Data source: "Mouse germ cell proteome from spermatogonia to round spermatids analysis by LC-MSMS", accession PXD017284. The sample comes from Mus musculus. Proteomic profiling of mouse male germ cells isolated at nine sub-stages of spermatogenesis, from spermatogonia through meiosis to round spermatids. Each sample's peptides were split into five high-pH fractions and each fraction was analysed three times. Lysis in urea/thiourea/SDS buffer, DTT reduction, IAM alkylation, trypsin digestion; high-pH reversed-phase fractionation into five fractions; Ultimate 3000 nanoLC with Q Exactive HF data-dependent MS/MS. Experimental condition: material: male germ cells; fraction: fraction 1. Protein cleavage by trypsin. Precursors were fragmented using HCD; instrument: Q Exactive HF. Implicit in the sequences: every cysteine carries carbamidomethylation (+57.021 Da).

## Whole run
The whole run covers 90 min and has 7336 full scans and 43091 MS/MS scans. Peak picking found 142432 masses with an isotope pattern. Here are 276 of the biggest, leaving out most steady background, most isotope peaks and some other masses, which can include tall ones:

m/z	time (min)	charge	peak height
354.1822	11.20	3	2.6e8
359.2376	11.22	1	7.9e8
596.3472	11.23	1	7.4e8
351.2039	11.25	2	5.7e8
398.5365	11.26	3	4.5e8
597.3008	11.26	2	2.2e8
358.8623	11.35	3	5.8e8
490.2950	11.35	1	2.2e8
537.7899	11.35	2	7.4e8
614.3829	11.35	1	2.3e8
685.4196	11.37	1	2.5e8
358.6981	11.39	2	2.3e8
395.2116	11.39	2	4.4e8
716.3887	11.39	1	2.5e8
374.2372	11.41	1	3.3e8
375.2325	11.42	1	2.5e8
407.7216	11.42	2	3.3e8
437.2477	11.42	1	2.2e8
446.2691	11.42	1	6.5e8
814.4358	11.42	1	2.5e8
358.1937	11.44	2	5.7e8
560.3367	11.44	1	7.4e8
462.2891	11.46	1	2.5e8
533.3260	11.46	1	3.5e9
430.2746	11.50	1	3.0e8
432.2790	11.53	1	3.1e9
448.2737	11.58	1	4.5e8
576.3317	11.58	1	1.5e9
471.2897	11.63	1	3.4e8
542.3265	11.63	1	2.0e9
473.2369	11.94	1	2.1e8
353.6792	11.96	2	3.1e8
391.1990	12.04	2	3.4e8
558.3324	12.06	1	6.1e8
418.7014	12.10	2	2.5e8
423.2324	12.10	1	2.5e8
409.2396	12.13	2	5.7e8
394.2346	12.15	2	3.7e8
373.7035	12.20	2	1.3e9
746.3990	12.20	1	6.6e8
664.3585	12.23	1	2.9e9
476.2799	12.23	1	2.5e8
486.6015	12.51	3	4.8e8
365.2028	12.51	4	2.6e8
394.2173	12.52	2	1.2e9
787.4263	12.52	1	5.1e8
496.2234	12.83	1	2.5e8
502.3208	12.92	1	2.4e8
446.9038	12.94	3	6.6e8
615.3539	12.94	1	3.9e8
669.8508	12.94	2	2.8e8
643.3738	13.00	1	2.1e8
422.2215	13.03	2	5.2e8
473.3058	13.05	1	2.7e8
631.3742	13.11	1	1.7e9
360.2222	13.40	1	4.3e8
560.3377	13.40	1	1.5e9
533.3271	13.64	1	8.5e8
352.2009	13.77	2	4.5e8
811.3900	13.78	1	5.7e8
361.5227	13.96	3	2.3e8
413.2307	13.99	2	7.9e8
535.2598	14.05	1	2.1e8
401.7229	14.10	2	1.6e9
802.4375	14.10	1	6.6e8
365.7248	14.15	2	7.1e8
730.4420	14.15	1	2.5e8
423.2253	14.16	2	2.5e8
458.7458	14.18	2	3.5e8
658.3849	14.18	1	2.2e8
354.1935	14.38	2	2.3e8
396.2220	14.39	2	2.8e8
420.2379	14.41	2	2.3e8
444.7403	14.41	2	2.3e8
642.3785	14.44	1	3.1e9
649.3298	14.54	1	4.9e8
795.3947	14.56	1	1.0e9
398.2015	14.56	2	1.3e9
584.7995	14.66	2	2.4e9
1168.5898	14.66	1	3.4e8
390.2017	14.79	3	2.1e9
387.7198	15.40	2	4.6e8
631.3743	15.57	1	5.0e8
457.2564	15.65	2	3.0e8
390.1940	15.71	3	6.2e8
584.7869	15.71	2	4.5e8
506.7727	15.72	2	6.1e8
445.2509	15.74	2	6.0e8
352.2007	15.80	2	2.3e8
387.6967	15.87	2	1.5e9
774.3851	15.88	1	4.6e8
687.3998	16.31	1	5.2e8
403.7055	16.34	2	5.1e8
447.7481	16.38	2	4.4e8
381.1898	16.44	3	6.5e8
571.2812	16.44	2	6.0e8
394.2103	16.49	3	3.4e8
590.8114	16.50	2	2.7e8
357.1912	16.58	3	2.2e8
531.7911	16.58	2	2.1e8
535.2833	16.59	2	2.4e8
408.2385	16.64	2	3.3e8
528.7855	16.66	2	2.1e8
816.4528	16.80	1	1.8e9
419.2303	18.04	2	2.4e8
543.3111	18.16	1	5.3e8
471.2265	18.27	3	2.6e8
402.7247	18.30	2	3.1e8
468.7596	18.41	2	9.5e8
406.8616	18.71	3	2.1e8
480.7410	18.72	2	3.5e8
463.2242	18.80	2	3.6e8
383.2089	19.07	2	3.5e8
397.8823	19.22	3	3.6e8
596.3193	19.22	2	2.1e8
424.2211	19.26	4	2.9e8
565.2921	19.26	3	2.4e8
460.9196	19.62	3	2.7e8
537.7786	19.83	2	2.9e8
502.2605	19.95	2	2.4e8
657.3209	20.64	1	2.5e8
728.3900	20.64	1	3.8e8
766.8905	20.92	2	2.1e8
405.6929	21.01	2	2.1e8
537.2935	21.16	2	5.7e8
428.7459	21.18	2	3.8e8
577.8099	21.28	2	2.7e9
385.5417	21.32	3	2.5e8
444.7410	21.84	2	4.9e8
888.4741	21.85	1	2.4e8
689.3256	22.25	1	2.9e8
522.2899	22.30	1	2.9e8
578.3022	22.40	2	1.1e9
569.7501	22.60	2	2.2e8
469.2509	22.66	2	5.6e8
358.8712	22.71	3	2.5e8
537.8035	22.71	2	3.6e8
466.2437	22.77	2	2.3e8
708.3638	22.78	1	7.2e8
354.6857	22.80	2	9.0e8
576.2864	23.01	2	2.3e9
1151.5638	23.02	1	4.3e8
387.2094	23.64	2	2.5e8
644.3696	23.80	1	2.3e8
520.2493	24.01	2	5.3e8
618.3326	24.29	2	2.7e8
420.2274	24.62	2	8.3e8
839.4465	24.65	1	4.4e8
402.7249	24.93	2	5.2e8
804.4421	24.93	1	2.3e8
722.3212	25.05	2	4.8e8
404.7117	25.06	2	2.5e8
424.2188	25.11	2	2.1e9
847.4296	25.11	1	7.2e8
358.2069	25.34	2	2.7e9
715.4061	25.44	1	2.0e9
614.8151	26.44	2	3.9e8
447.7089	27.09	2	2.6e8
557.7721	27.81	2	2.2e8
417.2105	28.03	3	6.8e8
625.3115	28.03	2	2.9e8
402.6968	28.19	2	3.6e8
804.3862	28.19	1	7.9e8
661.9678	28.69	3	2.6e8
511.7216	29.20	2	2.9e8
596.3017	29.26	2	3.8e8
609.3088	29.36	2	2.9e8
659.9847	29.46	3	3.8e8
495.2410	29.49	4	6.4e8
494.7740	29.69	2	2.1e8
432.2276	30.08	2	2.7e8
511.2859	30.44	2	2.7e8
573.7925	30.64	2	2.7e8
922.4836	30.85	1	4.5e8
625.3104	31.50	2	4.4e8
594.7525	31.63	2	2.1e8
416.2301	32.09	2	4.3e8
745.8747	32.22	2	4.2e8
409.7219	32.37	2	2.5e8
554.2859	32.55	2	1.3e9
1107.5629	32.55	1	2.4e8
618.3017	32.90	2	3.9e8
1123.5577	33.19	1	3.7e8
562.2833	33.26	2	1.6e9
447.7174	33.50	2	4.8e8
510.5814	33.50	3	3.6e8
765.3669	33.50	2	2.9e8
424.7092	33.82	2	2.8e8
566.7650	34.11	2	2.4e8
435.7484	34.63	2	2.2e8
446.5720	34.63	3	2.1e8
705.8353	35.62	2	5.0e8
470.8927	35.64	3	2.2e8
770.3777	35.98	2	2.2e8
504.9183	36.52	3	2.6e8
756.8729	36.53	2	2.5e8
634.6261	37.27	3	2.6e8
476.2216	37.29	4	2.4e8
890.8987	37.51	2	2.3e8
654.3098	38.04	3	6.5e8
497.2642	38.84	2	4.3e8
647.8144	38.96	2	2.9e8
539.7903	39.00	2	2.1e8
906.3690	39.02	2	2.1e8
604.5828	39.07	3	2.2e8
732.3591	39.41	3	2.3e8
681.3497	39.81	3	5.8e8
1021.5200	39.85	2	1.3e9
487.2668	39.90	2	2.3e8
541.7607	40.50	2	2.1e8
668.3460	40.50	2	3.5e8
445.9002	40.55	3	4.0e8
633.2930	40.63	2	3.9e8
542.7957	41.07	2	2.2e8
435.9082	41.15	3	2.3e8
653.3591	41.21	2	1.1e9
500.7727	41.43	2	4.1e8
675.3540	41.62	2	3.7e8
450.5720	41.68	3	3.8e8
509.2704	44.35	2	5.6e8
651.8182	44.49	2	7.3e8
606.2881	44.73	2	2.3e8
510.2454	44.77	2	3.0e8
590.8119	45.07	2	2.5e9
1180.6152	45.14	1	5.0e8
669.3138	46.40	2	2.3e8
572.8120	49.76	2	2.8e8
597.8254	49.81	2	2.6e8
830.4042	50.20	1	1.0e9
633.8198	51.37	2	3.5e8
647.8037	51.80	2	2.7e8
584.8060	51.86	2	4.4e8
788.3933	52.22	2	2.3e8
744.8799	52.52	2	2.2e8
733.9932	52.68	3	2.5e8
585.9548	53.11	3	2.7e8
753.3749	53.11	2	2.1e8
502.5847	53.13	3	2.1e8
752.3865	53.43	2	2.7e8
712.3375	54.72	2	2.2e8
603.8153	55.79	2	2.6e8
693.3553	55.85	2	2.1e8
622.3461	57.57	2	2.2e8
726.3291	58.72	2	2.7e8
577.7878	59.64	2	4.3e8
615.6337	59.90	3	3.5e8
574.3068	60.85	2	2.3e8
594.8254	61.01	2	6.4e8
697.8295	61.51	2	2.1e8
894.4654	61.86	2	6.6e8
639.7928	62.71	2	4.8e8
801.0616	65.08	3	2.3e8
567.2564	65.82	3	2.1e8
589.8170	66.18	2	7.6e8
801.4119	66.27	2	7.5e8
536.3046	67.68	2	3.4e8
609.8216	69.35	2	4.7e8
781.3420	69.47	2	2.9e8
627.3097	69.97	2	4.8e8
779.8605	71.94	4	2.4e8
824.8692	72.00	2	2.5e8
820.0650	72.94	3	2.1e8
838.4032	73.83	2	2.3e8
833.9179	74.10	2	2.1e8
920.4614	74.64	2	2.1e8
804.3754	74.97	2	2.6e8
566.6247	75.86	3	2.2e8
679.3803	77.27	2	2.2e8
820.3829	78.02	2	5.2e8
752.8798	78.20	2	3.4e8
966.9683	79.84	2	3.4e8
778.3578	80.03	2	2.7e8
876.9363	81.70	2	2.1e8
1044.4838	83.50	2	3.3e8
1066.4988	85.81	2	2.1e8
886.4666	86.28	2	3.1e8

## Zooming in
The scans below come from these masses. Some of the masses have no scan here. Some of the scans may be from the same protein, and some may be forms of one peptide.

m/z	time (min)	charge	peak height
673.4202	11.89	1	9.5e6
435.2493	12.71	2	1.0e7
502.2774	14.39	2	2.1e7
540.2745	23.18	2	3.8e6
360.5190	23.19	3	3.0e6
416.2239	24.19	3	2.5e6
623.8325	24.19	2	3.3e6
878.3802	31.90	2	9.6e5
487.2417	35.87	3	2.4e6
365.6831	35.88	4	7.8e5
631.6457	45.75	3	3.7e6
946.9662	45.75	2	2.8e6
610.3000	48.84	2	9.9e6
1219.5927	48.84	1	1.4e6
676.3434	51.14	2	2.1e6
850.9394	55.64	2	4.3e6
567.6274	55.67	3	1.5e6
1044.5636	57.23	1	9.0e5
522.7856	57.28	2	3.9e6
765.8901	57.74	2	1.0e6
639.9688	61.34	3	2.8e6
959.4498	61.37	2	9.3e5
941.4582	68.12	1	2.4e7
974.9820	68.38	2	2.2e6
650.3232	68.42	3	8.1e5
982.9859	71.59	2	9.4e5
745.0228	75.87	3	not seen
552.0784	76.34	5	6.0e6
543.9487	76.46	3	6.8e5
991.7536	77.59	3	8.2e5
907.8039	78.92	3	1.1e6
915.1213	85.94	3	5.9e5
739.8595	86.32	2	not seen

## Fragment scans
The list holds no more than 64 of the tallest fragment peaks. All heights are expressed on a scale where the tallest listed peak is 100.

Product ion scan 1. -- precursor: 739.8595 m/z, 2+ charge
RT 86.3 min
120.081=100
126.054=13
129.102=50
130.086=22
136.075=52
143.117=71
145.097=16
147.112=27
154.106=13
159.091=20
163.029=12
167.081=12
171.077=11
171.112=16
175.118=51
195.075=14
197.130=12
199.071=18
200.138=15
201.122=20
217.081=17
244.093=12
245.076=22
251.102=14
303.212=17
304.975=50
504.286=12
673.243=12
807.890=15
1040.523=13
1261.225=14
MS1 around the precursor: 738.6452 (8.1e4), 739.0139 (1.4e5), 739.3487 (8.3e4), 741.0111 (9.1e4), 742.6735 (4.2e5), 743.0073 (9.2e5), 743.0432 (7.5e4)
Peptide call: not identified

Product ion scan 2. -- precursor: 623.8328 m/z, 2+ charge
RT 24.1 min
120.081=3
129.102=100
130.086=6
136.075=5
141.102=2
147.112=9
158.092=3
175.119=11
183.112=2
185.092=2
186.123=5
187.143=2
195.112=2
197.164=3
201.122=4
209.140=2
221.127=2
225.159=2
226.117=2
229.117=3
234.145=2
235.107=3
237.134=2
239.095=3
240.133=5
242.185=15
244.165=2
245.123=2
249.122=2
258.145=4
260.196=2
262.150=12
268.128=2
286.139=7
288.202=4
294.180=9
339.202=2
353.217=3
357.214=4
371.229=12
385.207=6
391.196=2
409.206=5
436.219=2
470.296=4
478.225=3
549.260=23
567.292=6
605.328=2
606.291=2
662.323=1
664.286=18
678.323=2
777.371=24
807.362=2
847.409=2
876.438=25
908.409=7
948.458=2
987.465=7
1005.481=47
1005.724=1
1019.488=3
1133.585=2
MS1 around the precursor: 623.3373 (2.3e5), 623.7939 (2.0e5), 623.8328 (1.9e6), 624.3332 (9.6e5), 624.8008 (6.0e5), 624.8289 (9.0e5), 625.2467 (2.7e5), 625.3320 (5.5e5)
Peptide call: LKEVLDASESR
Estimated confidence: very high, 99%
Peak labels:
158.092: y1-NH3
175.119: y1
201.122: internal EV-CO
225.159: b2-NH3
229.117: internal EV
240.133: internal KE-H2O
242.185: b2
245.123: y2-NH3
258.145: internal KE
262.150: y2
339.202: internal KEV-H2O
353.217: b3-H2O
357.214: internal KEV
371.229: b3
391.196: y3
470.296: b4
478.225: y4
549.260: y5
567.292: y10^2
664.286: y6
777.371: y7
876.438: y8
987.465: y9-H2O
1005.481: y9
1133.585: y10
Another precursor seems to contribute: QTATGQMQDIR (2+), giving y2 288.202, y5 662.323, y7 847.409, y8 948.458, y9 1019.488

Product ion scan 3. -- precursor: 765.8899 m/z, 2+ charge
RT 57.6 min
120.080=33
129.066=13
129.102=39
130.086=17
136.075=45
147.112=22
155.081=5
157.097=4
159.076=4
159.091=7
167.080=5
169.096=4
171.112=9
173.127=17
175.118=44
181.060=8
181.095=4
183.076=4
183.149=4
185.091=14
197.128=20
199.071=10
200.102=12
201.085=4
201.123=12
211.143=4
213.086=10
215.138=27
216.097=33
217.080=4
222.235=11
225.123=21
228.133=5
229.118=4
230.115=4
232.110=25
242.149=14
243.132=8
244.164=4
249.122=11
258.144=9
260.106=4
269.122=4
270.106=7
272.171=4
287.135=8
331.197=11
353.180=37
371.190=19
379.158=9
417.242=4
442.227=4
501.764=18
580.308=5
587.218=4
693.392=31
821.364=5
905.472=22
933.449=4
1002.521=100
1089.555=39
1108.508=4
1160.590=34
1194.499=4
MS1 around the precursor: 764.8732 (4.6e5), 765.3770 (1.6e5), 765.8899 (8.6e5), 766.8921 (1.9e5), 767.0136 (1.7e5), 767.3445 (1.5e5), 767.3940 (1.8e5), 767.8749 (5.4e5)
Peptide call: ELQASPPDLYIER
Estimated confidence: very high, 99%
Peak labels:
136.075: imm Y
157.097: internal SP-CO
159.076: internal AS
167.080: internal SP-H2O
175.118: y1
185.091: internal SP
200.102: internal QA
201.123: internal DL-CO
213.086: internal PD
215.138: a2
225.123: b2-H2O
229.118: internal DL
242.149: internal LQ
243.132: b2
287.135: y2-NH3
353.180: b3-H2O
371.190: b3
417.242: y3
442.227: b4
501.764: y8^2
580.308: y4
693.392: y5
821.364: b8-NH3
905.472: y7
1002.521: y8
1089.555: y9
1160.590: y10

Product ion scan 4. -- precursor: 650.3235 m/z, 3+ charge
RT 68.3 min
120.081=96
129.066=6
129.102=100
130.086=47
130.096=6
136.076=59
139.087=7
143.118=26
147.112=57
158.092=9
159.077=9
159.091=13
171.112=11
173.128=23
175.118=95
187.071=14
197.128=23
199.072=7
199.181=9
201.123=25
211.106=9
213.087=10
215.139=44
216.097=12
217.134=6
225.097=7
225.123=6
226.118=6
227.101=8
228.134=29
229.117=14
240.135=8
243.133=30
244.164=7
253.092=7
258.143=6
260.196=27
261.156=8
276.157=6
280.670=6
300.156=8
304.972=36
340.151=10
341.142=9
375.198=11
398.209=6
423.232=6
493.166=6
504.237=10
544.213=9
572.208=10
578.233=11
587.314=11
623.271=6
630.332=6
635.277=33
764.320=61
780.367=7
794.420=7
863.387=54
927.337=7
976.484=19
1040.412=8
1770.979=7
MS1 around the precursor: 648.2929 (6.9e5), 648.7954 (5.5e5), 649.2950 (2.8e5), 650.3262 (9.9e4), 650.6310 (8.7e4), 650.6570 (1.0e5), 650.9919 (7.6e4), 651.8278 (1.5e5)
Peptide call: VQTSTLSQQLVEMEAER
Estimated confidence: very high, 99%
Peak labels:
158.092: y1-NH3
175.118: y1
211.106: b2-NH3
228.134: b2
375.198: y3
504.237: y4
630.332: b6
635.277: y5
764.320: y6
863.387: y7
976.484: y8

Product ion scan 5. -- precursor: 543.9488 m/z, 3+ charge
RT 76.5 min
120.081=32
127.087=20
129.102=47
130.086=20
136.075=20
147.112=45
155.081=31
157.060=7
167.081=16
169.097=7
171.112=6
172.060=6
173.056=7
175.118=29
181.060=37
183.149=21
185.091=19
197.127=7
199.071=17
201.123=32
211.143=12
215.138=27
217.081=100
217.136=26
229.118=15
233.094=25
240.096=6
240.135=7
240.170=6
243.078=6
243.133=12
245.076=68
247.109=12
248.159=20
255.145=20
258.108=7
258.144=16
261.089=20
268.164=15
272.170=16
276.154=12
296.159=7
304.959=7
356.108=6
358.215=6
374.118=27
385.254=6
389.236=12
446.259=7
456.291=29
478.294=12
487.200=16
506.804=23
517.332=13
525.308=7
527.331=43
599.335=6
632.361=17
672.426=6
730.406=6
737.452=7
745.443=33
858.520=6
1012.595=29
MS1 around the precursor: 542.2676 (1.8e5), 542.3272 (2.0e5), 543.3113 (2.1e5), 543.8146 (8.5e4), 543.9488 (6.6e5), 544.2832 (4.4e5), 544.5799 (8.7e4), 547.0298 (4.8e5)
Peptide call: DEEMIGPILDKLEK
Estimated confidence: very high, 99%
Peak labels:
129.102: y1-H2O
130.086: y1-NH3
147.112: y1
217.081: a2
245.076: b2
258.144: y2-H2O
268.164: internal IGP
276.154: y2
356.108: b3-H2O
374.118: b3
389.236: y3
478.294: y8^2
506.804: y9^2
517.332: y4
632.361: y5
745.443: y6
858.520: y7
1012.595: y9

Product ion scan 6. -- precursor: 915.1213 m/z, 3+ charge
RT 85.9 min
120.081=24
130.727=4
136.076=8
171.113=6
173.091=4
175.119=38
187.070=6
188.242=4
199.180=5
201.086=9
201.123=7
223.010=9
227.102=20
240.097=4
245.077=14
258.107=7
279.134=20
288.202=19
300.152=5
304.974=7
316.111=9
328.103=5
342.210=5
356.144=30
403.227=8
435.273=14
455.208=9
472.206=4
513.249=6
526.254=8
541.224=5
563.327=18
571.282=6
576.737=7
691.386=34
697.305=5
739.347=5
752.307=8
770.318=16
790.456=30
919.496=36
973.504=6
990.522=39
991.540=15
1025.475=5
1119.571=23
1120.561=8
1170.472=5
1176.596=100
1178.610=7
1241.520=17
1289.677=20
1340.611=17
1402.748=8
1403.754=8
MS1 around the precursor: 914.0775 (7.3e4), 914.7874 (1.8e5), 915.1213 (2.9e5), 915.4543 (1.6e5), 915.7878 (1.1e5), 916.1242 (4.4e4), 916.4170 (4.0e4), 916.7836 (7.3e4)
Peptide call: EDAPEEVGGQSAAVLLGEAEVQQFLR isolated at M+1
Estimated confidence: very high, 99%
Peak labels:
120.081: imm F
171.113: internal AV
173.091: internal EA-CO
175.119: y1
187.070: internal DA
201.086: internal EA
227.102: internal PE
240.097: internal GEA-H2O
245.077: b2
258.107: internal GEA
288.202: y2
300.152: internal LGE
316.111: b3
356.144: internal PEE
435.273: y3
563.327: y4
691.386: y5
752.307: b7-H2O
770.318: b7
790.456: y6
919.496: y7
973.504: y8-NH3
990.522: y8
1119.571: y9
1170.472: b12
1176.596: y10
1241.520: b13
1289.677: y11
1340.611: b14
1402.748: y12
1403.754: y12 13C

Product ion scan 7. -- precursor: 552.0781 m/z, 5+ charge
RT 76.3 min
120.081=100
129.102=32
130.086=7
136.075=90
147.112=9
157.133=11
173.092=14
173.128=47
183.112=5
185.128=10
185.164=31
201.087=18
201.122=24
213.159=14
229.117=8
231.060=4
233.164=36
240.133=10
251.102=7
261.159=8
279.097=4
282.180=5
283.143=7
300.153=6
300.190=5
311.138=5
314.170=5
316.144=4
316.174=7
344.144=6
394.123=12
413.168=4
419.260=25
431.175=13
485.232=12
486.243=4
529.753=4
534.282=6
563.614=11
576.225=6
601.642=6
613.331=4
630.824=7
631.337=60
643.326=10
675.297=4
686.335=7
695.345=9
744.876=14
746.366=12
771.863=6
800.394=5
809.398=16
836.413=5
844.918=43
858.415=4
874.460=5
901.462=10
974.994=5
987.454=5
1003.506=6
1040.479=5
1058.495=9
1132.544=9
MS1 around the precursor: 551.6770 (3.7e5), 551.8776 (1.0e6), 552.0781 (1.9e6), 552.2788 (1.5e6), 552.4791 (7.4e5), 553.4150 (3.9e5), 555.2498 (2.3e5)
Peptide call: no confident match

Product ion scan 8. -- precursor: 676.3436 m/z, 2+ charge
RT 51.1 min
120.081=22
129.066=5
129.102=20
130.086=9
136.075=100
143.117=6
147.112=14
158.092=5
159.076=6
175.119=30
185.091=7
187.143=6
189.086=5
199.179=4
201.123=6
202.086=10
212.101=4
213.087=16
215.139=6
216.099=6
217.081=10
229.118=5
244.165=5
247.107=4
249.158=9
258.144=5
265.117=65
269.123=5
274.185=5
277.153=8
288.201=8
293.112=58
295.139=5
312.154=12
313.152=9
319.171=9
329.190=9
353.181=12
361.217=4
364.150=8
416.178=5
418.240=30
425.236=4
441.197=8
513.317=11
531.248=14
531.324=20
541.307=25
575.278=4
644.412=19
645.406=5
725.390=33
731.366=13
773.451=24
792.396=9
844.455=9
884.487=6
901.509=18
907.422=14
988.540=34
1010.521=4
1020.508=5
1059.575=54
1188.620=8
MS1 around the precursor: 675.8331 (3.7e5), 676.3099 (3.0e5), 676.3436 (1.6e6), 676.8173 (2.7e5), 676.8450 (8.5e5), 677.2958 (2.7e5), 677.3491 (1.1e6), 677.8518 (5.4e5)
Peptide call: YEASQELLGSVR
Estimated confidence: very high, 99%
Peak labels:
136.075: imm Y
158.092: y1-NH3
159.076: internal AS
175.119: y1
216.099: internal SQ
258.144: internal LGS
265.117: a2
274.185: y2
293.112: b2
361.217: y3
364.150: b3
416.178: internal EASQ
418.240: y4
513.317: y5-H2O
531.324: y5
644.412: y6
773.451: y7
884.487: y8-NH3
901.509: y8
988.540: y9
1059.575: y10
1188.620: y11

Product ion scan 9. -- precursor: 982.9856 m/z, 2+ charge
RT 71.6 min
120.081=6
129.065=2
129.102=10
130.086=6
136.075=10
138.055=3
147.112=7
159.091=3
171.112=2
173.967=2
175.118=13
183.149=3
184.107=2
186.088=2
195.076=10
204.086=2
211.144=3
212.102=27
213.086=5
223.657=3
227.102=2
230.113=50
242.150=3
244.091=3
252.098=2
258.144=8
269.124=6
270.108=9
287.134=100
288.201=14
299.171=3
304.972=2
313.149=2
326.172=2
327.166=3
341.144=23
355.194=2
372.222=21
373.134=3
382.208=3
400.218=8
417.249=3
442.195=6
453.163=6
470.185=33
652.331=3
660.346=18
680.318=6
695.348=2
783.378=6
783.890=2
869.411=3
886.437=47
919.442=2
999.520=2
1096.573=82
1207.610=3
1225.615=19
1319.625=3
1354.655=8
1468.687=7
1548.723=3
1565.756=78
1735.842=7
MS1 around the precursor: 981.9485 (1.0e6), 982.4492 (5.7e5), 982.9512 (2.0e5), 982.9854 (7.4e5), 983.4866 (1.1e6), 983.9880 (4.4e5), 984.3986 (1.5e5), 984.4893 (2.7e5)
Peptide call: TQGLPNEEPLPEGWEIR
Estimated confidence: very high, 99%
Peak labels:
159.091: imm W
171.112: internal GL
175.118: y1
183.149: internal LP-CO
186.088: internal QG
211.144: internal LP
212.102: b2-H2O
213.086: b2-NH3
227.102: internal EP
230.113: b2
244.091: internal NE
269.124: b3-H2O
270.108: b3-NH3
287.134: b3
288.201: y2
299.171: internal QGL
341.144: internal PNE
372.222: a4
373.134: internal NEE
382.208: b4-H2O
400.218: b4
417.249: y3
470.185: internal PNEE
660.346: y5
680.318: internal PNEEPL
783.378: y13^2
886.437: y7
999.520: y8
1096.573: y9
1207.610: y10-H2O
1225.615: y10
1354.655: y11
1468.687: y12
1548.723: b14
1565.756: y13
1735.842: y15

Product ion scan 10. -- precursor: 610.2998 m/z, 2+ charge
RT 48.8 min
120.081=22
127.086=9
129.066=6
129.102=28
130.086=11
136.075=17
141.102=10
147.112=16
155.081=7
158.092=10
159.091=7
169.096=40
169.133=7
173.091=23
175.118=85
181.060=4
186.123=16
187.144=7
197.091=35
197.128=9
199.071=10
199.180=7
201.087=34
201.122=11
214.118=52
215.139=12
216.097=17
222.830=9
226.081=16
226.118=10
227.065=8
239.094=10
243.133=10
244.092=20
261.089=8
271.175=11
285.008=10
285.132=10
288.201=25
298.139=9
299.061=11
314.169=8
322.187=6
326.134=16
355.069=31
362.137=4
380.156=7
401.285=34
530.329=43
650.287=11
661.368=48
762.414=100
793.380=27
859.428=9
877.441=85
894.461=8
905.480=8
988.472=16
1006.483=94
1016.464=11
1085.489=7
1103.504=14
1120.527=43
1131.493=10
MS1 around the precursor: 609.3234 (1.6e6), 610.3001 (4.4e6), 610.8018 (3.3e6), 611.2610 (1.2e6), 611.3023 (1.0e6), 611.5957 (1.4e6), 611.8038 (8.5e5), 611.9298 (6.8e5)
Peptide call: VNEDTMELIR
Estimated confidence: very high, 99%
Peak labels:
158.092: y1-NH3
175.118: y1
186.123: a2
197.091: b2-NH3
214.118: b2
215.139: internal EL-CO
216.097: internal NE-CO
226.081: internal NE-H2O
243.133: internal EL
244.092: internal NE
261.089: internal ME
271.175: y2-NH3
288.201: y2
326.134: b3-NH3
362.137: internal TME
401.285: y3
530.329: y4
661.368: y5
762.414: y6
859.428: y7-H2O
877.441: y7
988.472: y8-H2O
1006.483: y8
1103.504: y9-NH3
1120.527: y9

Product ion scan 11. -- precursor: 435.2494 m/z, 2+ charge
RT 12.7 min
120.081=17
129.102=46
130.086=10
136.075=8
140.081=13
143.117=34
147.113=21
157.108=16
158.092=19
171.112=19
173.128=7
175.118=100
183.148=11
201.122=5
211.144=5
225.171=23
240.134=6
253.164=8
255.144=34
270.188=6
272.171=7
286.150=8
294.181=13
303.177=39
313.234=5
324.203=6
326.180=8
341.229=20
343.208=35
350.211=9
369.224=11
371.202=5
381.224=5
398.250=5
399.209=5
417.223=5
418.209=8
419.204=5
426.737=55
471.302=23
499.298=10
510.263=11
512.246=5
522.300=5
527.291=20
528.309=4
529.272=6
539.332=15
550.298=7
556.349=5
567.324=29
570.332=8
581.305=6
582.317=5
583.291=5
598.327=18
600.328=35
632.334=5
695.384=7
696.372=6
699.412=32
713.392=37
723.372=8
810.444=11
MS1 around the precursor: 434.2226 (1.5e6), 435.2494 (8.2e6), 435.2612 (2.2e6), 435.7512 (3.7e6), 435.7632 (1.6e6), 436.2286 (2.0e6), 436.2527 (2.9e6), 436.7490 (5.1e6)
Peptide call: RLQEAPR
Estimated confidence: high, 90%
Competing matches: RLAPEQR [very low, 5%]
Different peptides fit this precursor.
Peak labels (first sequence):
157.108: y1-H2O
158.092: y1-NH3
175.118: y1
253.164: b2-NH3
255.144: y2-NH3
270.188: b2
272.171: y2
326.180: y3-NH3
343.208: y3
381.224: b3-NH3
398.250: b3
426.737: precursor-NH3^2
499.298: a4
510.263: b4-NH3
527.291: b4
570.332: a5
581.305: b5-NH3
598.327: b5
695.384: b6
696.372: y6-NH3
713.392: y6

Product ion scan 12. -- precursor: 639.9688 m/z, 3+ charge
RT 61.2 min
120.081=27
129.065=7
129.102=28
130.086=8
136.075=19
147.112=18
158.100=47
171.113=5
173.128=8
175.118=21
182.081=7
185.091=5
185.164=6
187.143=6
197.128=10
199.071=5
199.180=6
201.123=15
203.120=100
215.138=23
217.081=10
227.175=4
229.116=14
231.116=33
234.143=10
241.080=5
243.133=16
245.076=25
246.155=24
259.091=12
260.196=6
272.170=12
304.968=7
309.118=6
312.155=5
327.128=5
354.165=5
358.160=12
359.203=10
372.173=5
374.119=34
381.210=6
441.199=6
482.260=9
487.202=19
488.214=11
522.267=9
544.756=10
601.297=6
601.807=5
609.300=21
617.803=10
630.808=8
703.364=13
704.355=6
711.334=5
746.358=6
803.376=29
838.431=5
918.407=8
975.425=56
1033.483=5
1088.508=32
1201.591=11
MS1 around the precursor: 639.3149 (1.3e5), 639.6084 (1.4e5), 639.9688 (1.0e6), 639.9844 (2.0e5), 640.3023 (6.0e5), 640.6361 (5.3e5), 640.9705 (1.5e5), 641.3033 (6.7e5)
Peptide call: MVIDEELLGDGHSYSPR
Estimated confidence: very high, 99%
Peak labels:
136.075: imm Y
171.113: internal LG
175.118: y1
185.091: internal SP
199.180: internal LL-CO
201.123: internal ID-CO
203.120: a2
215.138: internal EL-CO
217.081: internal DE-CO
227.175: internal LL
229.116: internal ID
231.116: b2
241.080: internal EE-H2O
243.133: internal EL
245.076: internal DE
259.091: internal EE
272.170: y2
354.165: internal EEL-H2O
358.160: internal IDE
359.203: y3
372.173: internal EEL
374.119: internal DEE
487.202: internal IDEE
488.214: y9^2
522.267: y4
544.756: y10^2
601.297: y11^2
609.300: y5
746.358: y6
803.376: y7
918.407: y8
975.425: y9
1088.508: y10
1201.591: y11

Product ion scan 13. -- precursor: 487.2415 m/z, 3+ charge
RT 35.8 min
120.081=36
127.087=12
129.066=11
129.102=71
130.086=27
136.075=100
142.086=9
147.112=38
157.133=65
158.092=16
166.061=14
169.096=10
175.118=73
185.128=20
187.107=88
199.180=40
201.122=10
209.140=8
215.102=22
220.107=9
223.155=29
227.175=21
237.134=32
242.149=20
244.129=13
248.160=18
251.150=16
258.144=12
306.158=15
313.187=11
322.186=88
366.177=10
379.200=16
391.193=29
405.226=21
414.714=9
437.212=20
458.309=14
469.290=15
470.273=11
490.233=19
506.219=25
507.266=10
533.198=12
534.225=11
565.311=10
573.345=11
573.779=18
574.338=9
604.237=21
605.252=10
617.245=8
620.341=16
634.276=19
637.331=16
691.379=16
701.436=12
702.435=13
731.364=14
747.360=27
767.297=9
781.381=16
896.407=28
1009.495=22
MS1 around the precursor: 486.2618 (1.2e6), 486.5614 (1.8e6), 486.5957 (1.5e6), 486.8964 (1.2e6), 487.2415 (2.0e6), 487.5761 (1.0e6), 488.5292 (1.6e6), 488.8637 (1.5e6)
Peptide call: DVVHIDSEKDFR
Estimated confidence: very high, 99%
Peak labels:
120.081: imm F
158.092: y1-NH3
175.118: y1
187.107: a2
215.102: b2
322.186: y2
366.177: internal HID
391.193: y6^2
437.212: y3
565.311: y4
573.779: y9^2
781.381: y6
896.407: y7
1009.495: y8
Another precursor seems to contribute: KDCEAYALQMTK (3+), giving y1 147.112, b2 244.129, y2 248.160, y3 379.200, b4 533.198, b5 604.237, y5 620.341, y6 691.379, b6 767.297

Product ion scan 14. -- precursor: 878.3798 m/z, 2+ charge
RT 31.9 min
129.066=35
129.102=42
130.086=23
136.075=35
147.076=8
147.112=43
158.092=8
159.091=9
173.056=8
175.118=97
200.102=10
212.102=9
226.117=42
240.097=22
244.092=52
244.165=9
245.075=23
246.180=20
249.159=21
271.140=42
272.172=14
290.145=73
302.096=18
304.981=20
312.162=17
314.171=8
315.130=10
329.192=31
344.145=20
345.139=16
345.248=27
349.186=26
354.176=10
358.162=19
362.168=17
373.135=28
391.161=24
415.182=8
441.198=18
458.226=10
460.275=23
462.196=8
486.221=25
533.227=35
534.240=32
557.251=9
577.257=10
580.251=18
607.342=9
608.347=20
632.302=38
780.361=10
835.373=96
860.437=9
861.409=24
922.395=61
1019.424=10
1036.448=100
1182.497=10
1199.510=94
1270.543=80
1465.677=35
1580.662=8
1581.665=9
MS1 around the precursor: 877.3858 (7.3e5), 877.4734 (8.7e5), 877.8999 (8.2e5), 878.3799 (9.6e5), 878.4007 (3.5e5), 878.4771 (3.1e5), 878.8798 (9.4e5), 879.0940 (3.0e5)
Peptide call: AGDELAYNSPSACASSR
Estimated confidence: very high, 99%
Peak labels:
129.066: b2
136.075: imm Y
158.092: y1-NH3
173.056: internal GD
175.118: y1
244.092: b3
245.075: internal DE
302.096: internal GDE
314.171: internal ELA
345.139: a4
349.186: y3
358.162: internal DEL
373.135: b4
415.182: internal GDEL
458.226: a5
462.196: internal YNSP
486.221: b5
557.251: b6
580.251: y5
835.373: y8
922.395: y9
1019.424: y10-NH3
1036.448: y10
1182.497: y11-NH3
1199.510: y11
1270.543: y12
1581.665: b16

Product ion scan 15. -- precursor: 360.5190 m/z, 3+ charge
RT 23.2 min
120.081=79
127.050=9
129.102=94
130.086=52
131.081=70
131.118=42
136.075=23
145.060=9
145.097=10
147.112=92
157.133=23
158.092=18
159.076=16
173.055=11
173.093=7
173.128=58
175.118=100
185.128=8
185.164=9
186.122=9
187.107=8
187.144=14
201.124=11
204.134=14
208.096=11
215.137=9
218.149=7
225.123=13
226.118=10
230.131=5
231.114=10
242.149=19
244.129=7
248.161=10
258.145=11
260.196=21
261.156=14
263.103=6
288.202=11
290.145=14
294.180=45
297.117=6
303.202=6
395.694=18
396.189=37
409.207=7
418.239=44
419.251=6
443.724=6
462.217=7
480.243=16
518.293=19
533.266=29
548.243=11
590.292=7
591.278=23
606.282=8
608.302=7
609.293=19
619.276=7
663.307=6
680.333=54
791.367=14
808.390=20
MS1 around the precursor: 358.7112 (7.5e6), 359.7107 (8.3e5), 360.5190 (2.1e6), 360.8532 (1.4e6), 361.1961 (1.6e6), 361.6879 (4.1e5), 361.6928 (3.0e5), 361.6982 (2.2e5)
Peptide call: SALQFDKDR
Estimated confidence: very high, 99%
Peak labels:
120.081: imm F
131.081: a2
158.092: y1-NH3
159.076: b2
175.118: y1
290.145: y2
395.694: y6-H2O^2
396.189: y6-NH3^2
418.239: y3
533.266: y4
663.307: y5-NH3
680.333: y5
791.367: y6-NH3
808.390: y6

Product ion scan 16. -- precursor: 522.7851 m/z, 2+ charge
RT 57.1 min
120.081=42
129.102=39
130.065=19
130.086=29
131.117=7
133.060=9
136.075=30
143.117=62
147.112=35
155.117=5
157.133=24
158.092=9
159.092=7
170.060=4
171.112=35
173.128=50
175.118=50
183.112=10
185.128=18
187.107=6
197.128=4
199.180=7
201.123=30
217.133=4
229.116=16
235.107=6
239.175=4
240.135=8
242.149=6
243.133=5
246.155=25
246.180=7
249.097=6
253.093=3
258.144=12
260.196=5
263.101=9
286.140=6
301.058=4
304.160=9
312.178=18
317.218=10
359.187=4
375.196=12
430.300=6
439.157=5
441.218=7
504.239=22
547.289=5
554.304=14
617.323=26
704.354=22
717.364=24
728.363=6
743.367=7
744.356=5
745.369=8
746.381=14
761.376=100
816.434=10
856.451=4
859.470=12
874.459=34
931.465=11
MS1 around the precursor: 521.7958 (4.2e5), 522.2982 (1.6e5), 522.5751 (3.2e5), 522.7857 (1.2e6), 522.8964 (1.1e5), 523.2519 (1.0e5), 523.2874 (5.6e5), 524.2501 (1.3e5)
Peptide call: GLLGSLEEAR
Estimated confidence: very high, 99%
Peak labels:
143.117: a2
158.092: y1-NH3
171.112: b2
175.118: y1
240.135: internal LGS-H2O
246.155: y2
258.144: internal LGS
375.196: y3
504.239: y4
617.323: y5
704.354: y6
743.367: y7-H2O
744.356: y7-NH3
761.376: y7
856.451: y8-H2O
874.459: y8

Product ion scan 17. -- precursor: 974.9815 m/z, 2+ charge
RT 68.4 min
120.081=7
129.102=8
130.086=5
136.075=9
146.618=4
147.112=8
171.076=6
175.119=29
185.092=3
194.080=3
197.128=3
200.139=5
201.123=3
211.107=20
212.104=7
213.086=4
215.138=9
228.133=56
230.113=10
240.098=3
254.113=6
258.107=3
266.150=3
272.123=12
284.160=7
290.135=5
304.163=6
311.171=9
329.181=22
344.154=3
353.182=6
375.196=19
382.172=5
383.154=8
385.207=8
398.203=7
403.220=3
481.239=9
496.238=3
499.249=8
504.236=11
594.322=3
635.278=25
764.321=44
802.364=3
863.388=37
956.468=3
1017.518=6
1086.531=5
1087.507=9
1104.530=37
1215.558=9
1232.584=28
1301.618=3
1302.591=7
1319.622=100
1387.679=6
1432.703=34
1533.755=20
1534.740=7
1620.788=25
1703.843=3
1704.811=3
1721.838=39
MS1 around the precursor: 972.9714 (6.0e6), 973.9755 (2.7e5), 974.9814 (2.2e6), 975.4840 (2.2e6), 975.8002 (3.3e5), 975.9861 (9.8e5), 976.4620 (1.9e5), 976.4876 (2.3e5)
The same neutral mass as scan 4, in a different charge state and at about the same time. Shared peaks include scan 4's b2, y1, y3, y4, y5, y6 and y7.
Peptide call: VQTSTLSQQLVEMEAER
Estimated confidence: very high, 99%
Peak labels:
175.119: y1
197.128: internal TL-H2O
200.139: a2
201.123: internal LS
211.107: b2-NH3
212.104: internal QT-H2O
215.138: internal TL
228.133: b2
230.113: internal QT
272.123: internal TST-H2O
290.135: internal TST
304.163: y2
311.171: b3-H2O
329.181: b3
344.154: internal SQQ
375.196: y3
398.203: b4-H2O
403.220: internal TSTL
499.249: b5-H2O
504.236: y4
635.278: y5
764.321: y6
863.388: y7
956.468: b9-NH3
1086.531: y9-H2O
1087.507: y9-NH3
1104.530: y9
1215.558: y10-NH3
1232.584: y10
1301.618: y11-H2O
1302.591: y11-NH3
1319.622: y11
1432.703: y12
1533.755: y13
1620.788: y14
1704.811: y15-NH3
1721.838: y15

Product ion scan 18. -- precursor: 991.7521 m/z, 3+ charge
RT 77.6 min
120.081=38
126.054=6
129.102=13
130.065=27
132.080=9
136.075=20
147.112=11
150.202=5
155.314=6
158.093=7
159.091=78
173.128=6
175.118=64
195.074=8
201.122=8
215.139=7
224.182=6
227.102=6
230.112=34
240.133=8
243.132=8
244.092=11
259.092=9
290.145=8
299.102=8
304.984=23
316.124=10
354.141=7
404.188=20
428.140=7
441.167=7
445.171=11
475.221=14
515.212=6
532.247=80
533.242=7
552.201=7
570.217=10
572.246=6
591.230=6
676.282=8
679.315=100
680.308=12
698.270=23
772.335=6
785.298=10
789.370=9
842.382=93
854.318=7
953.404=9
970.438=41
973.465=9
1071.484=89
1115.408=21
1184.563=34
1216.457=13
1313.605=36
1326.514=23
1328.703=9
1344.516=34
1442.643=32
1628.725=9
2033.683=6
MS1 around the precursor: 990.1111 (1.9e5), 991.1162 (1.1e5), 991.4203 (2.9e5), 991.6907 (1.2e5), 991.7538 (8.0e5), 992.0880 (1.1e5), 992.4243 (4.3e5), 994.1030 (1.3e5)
Peptide call: ESHSEQSSNETQWEELTQYFGANDR isolated at M+1
Estimated confidence: very high, 99%
Peak labels:
120.081: imm F
136.075: imm Y
158.093: y1-NH3
159.091: imm W
175.118: y1
215.139: internal LT
230.112: internal TQ
243.132: internal EL
244.092: internal NE
259.092: internal EE
290.145: y2
354.141: b3
404.188: y3
441.167: b4
445.171: internal WEE
475.221: y4
515.212: y5-NH3
532.247: y5
552.201: b5-H2O
570.217: b5
679.315: y6
698.270: b6
785.298: b7
842.382: y7
854.318: b8-H2O
953.404: y8-NH3
970.438: y8
1071.484: y9
1115.408: b10
1184.563: y10
1216.457: b11
1313.605: y11
1326.514: b12-H2O
1344.516: b12
1442.643: y12
1628.725: y13

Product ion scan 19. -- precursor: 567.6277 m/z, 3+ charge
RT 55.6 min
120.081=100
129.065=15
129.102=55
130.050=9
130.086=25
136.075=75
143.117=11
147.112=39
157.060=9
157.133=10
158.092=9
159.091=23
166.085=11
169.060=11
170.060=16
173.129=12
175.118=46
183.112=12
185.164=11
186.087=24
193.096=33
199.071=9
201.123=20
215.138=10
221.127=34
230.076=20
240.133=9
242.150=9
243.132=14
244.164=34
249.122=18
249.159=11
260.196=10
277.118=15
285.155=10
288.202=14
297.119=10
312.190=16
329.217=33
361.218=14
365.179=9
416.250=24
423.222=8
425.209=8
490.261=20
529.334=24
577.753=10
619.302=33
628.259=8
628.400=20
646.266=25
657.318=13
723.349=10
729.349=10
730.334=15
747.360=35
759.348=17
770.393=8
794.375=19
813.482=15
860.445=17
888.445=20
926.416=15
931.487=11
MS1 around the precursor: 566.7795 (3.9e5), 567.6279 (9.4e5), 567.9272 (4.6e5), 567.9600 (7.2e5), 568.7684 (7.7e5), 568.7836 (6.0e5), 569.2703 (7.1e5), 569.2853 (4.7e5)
Peptide call: LSGAQAELALQEESVR
Estimated confidence: very high, 99%
Peak labels:
158.092: y1-NH3
173.129: a2
175.118: y1
183.112: b2-H2O
201.123: b2
240.133: b3-H2O
361.218: y3
365.179: y6-H2O^2
490.261: y4
619.302: y5
657.318: b7
729.349: y6-H2O
730.334: y6-NH3
747.360: y6
860.445: y7
931.487: y8

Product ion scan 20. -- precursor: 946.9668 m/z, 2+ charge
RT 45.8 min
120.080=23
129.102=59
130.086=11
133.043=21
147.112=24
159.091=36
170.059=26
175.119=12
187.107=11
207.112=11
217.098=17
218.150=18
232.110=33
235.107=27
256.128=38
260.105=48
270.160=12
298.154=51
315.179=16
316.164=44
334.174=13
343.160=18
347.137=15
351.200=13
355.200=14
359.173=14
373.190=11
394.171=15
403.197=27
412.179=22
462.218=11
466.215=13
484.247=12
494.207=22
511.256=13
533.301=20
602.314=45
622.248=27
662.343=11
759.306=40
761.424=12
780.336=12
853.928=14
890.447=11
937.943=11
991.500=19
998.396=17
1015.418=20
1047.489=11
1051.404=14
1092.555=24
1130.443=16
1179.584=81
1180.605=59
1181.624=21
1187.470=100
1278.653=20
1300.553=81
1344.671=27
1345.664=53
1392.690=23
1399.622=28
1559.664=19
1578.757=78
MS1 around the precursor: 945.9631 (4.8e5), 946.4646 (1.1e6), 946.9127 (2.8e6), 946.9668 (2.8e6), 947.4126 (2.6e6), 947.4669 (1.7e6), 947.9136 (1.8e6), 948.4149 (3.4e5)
Peptide call: WKGENVSTTEVEGTLSR
Estimated confidence: very high, 99%
Peak labels:
159.091: imm W
175.119: y1
298.154: b2-NH3
315.179: b2
343.160: internal ENV
533.301: y5
662.343: y6
761.424: y7
853.928: y16^2
890.447: y8
991.500: y9
1092.555: y10
1179.584: y11
1278.653: y12
1392.690: y13
1399.622: b13-H2O
1578.757: y15

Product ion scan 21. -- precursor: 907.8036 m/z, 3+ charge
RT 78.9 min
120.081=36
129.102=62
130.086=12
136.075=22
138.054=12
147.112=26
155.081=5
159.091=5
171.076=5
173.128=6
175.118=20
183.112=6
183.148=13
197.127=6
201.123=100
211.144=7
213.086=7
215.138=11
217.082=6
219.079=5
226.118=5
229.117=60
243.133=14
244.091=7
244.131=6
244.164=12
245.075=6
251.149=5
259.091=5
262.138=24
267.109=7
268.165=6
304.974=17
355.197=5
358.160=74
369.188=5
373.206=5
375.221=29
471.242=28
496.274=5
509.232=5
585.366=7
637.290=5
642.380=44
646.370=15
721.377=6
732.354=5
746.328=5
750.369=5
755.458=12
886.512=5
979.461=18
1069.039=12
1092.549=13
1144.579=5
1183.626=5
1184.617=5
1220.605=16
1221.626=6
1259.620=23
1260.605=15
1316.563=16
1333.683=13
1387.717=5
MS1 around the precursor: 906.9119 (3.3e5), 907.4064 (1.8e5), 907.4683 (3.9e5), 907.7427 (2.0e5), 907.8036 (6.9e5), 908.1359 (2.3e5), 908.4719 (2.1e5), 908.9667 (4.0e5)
Peptide call: DIEIIHEELQLKDEEMIGPILDK isolated at M+1
Estimated confidence: very high, 99%
Peak labels:
129.102: y1-H2O
130.086: y1-NH3
147.112: y1
155.081: internal GP
183.148: internal PI-CO
201.123: a2
211.144: internal PI
215.138: internal IE-CO
217.082: internal DE-CO
229.117: b2
243.133: internal IE
244.131: y2-H2O
245.075: internal DE
251.149: internal IH
259.091: internal EE
262.138: y2
267.109: internal HE
268.165: internal IGP
358.160: b3
375.221: y3
471.242: b4
509.232: internal IHEE
585.366: y5
642.380: y6
721.377: b6
755.458: y7
886.512: y8
979.461: b8
1069.039: y18^2
1092.549: b9
1144.579: y10
1220.605: b10
1221.626: b21-NH3^2
1259.620: y11
1333.683: b11
1387.717: y12

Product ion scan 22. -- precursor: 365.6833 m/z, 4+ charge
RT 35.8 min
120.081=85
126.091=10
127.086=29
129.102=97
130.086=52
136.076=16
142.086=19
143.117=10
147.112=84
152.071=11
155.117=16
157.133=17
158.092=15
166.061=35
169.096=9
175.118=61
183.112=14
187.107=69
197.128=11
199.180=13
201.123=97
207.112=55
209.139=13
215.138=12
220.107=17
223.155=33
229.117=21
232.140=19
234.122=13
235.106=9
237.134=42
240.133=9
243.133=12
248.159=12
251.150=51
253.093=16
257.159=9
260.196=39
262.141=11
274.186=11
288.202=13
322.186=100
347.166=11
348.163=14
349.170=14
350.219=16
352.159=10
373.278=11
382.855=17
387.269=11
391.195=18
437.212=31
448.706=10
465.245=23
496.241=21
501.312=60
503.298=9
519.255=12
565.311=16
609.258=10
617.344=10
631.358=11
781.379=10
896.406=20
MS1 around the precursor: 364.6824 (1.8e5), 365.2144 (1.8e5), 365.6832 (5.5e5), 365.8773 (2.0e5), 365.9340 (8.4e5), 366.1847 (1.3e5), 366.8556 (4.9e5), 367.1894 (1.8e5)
Same neutral mass as scan 13, in a different charge state and at about the same time. Shared peaks include scan 13's y1, y2, y3, y4, y6, y6^2 and y7.
Peptide call: DVVHIDSEKDFR
Estimated confidence: very high, 99%
Peak labels:
120.081: imm F
158.092: y1-NH3
175.118: y1
187.107: a2
322.186: y2
350.219: internal VHI
382.855: y9^3
391.195: y6^2
437.212: y3
448.706: y7^2
465.245: internal VHID
496.241: y8-H2O^2
565.311: y4
781.379: y6
896.406: y7

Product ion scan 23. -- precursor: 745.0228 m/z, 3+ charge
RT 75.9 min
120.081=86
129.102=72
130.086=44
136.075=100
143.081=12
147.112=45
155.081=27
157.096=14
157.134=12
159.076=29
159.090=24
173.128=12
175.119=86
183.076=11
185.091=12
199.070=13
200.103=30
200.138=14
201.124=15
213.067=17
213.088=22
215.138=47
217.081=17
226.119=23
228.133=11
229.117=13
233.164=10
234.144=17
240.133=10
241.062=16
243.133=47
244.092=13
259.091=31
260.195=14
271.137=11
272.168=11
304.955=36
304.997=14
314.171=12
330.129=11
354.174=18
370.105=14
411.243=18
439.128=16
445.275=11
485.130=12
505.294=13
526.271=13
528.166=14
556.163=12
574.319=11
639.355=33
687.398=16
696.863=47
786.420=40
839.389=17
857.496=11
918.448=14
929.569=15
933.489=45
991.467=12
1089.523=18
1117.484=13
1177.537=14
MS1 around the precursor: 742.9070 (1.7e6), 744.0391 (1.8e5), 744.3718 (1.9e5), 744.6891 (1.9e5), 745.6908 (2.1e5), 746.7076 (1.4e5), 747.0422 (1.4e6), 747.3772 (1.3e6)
Peptide call: not identified

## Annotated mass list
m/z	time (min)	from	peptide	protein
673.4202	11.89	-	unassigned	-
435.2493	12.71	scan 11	RLQEAPR	Rpp40
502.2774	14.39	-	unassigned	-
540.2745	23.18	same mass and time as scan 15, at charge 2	SALQFDKDR	Crocc
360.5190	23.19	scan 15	SALQFDKDR	Crocc
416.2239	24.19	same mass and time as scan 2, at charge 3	LKEVLDASESR	Crocc
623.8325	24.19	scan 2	LKEVLDASESR	Crocc
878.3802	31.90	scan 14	AGDELAYNSPSACASSR	Cacul1
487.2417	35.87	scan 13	DVVHIDSEKDFR	Pdia5
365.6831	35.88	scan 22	DVVHIDSEKDFR	Pdia5
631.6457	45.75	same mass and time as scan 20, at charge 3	WKGENVSTTEVEGTLSR	Slc27a4
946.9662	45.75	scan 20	WKGENVSTTEVEGTLSR	Slc27a4
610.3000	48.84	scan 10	VNEDTMELIR	Slc27a4
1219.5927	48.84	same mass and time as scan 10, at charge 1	VNEDTMELIR	Slc27a4
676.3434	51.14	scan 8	YEASQELLGSVR	Crocc
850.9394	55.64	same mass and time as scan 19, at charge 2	LSGAQAELALQEESVR	Crocc
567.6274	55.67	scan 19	LSGAQAELALQEESVR	Crocc
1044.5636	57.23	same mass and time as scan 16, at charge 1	GLLGSLEEAR	Crocc
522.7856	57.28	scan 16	GLLGSLEEAR	Crocc
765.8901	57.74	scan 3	ELQASPPDLYIER	Cacul1
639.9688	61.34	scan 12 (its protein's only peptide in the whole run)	MVIDEELLGDGHSYSPR	Psmb4 (rests on one peptide)
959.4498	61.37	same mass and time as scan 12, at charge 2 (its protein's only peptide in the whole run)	MVIDEELLGDGHSYSPR	Psmb4 (rests on one peptide)
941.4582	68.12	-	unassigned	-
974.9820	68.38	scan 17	VQTSTLSQQLVEMEAER	Crocc
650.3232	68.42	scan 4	VQTSTLSQQLVEMEAER	Crocc
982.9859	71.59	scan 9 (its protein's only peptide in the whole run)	TQGLPNEEPLPEGWEIR	Wwp1 (rests on one peptide)
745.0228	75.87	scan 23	unassigned	-
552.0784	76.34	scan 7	unassigned	-
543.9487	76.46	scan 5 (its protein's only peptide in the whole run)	DEEMIGPILDKLEK	Ola1 (rests on one peptide)
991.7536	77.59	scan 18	ESHSEQSSNETQWEELTQYFGANDR isolated at M+1	Fam204a
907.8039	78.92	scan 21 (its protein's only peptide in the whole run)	DIEIIHEELQLKDEEMIGPILDK isolated at M+1	Ola1 (rests on one peptide)
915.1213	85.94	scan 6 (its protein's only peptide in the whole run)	EDAPEEVGGQSAAVLLGEAEVQQFLR isolated at M+1	Tmco6 (rests on one peptide)
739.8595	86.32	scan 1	unassigned	-

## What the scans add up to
- Scans 2, 4, 8, 15, 16, 17 and 19: 6 peptides of Rootletin (Crocc, Q8CJ40). These scans cover residues 543-554, 1366-1375, 1523-1539, 1567-1582, 1633-1643 and 1860-1868 of its 2009 residues.
- Scans 3 and 14: 2 peptides of CDK2-associated and cullin domain-containing protein 1 (Cacul1, Q8R0X2). These scans cover residues 205-217 and 358-374 of its 377 residues.
- Scans 5 and 21: 2 peptides of Obg-like ATPase 1 (Ola1, Q9CZ30). These scans cover residues 144-169 of its 396 residues.
- Scans 10 and 20: 2 peptides of Long-chain fatty acid transport protein 4 (Slc27a4, Q91VE0). These scans cover residues 421-430 and 511-527 of its 643 residues.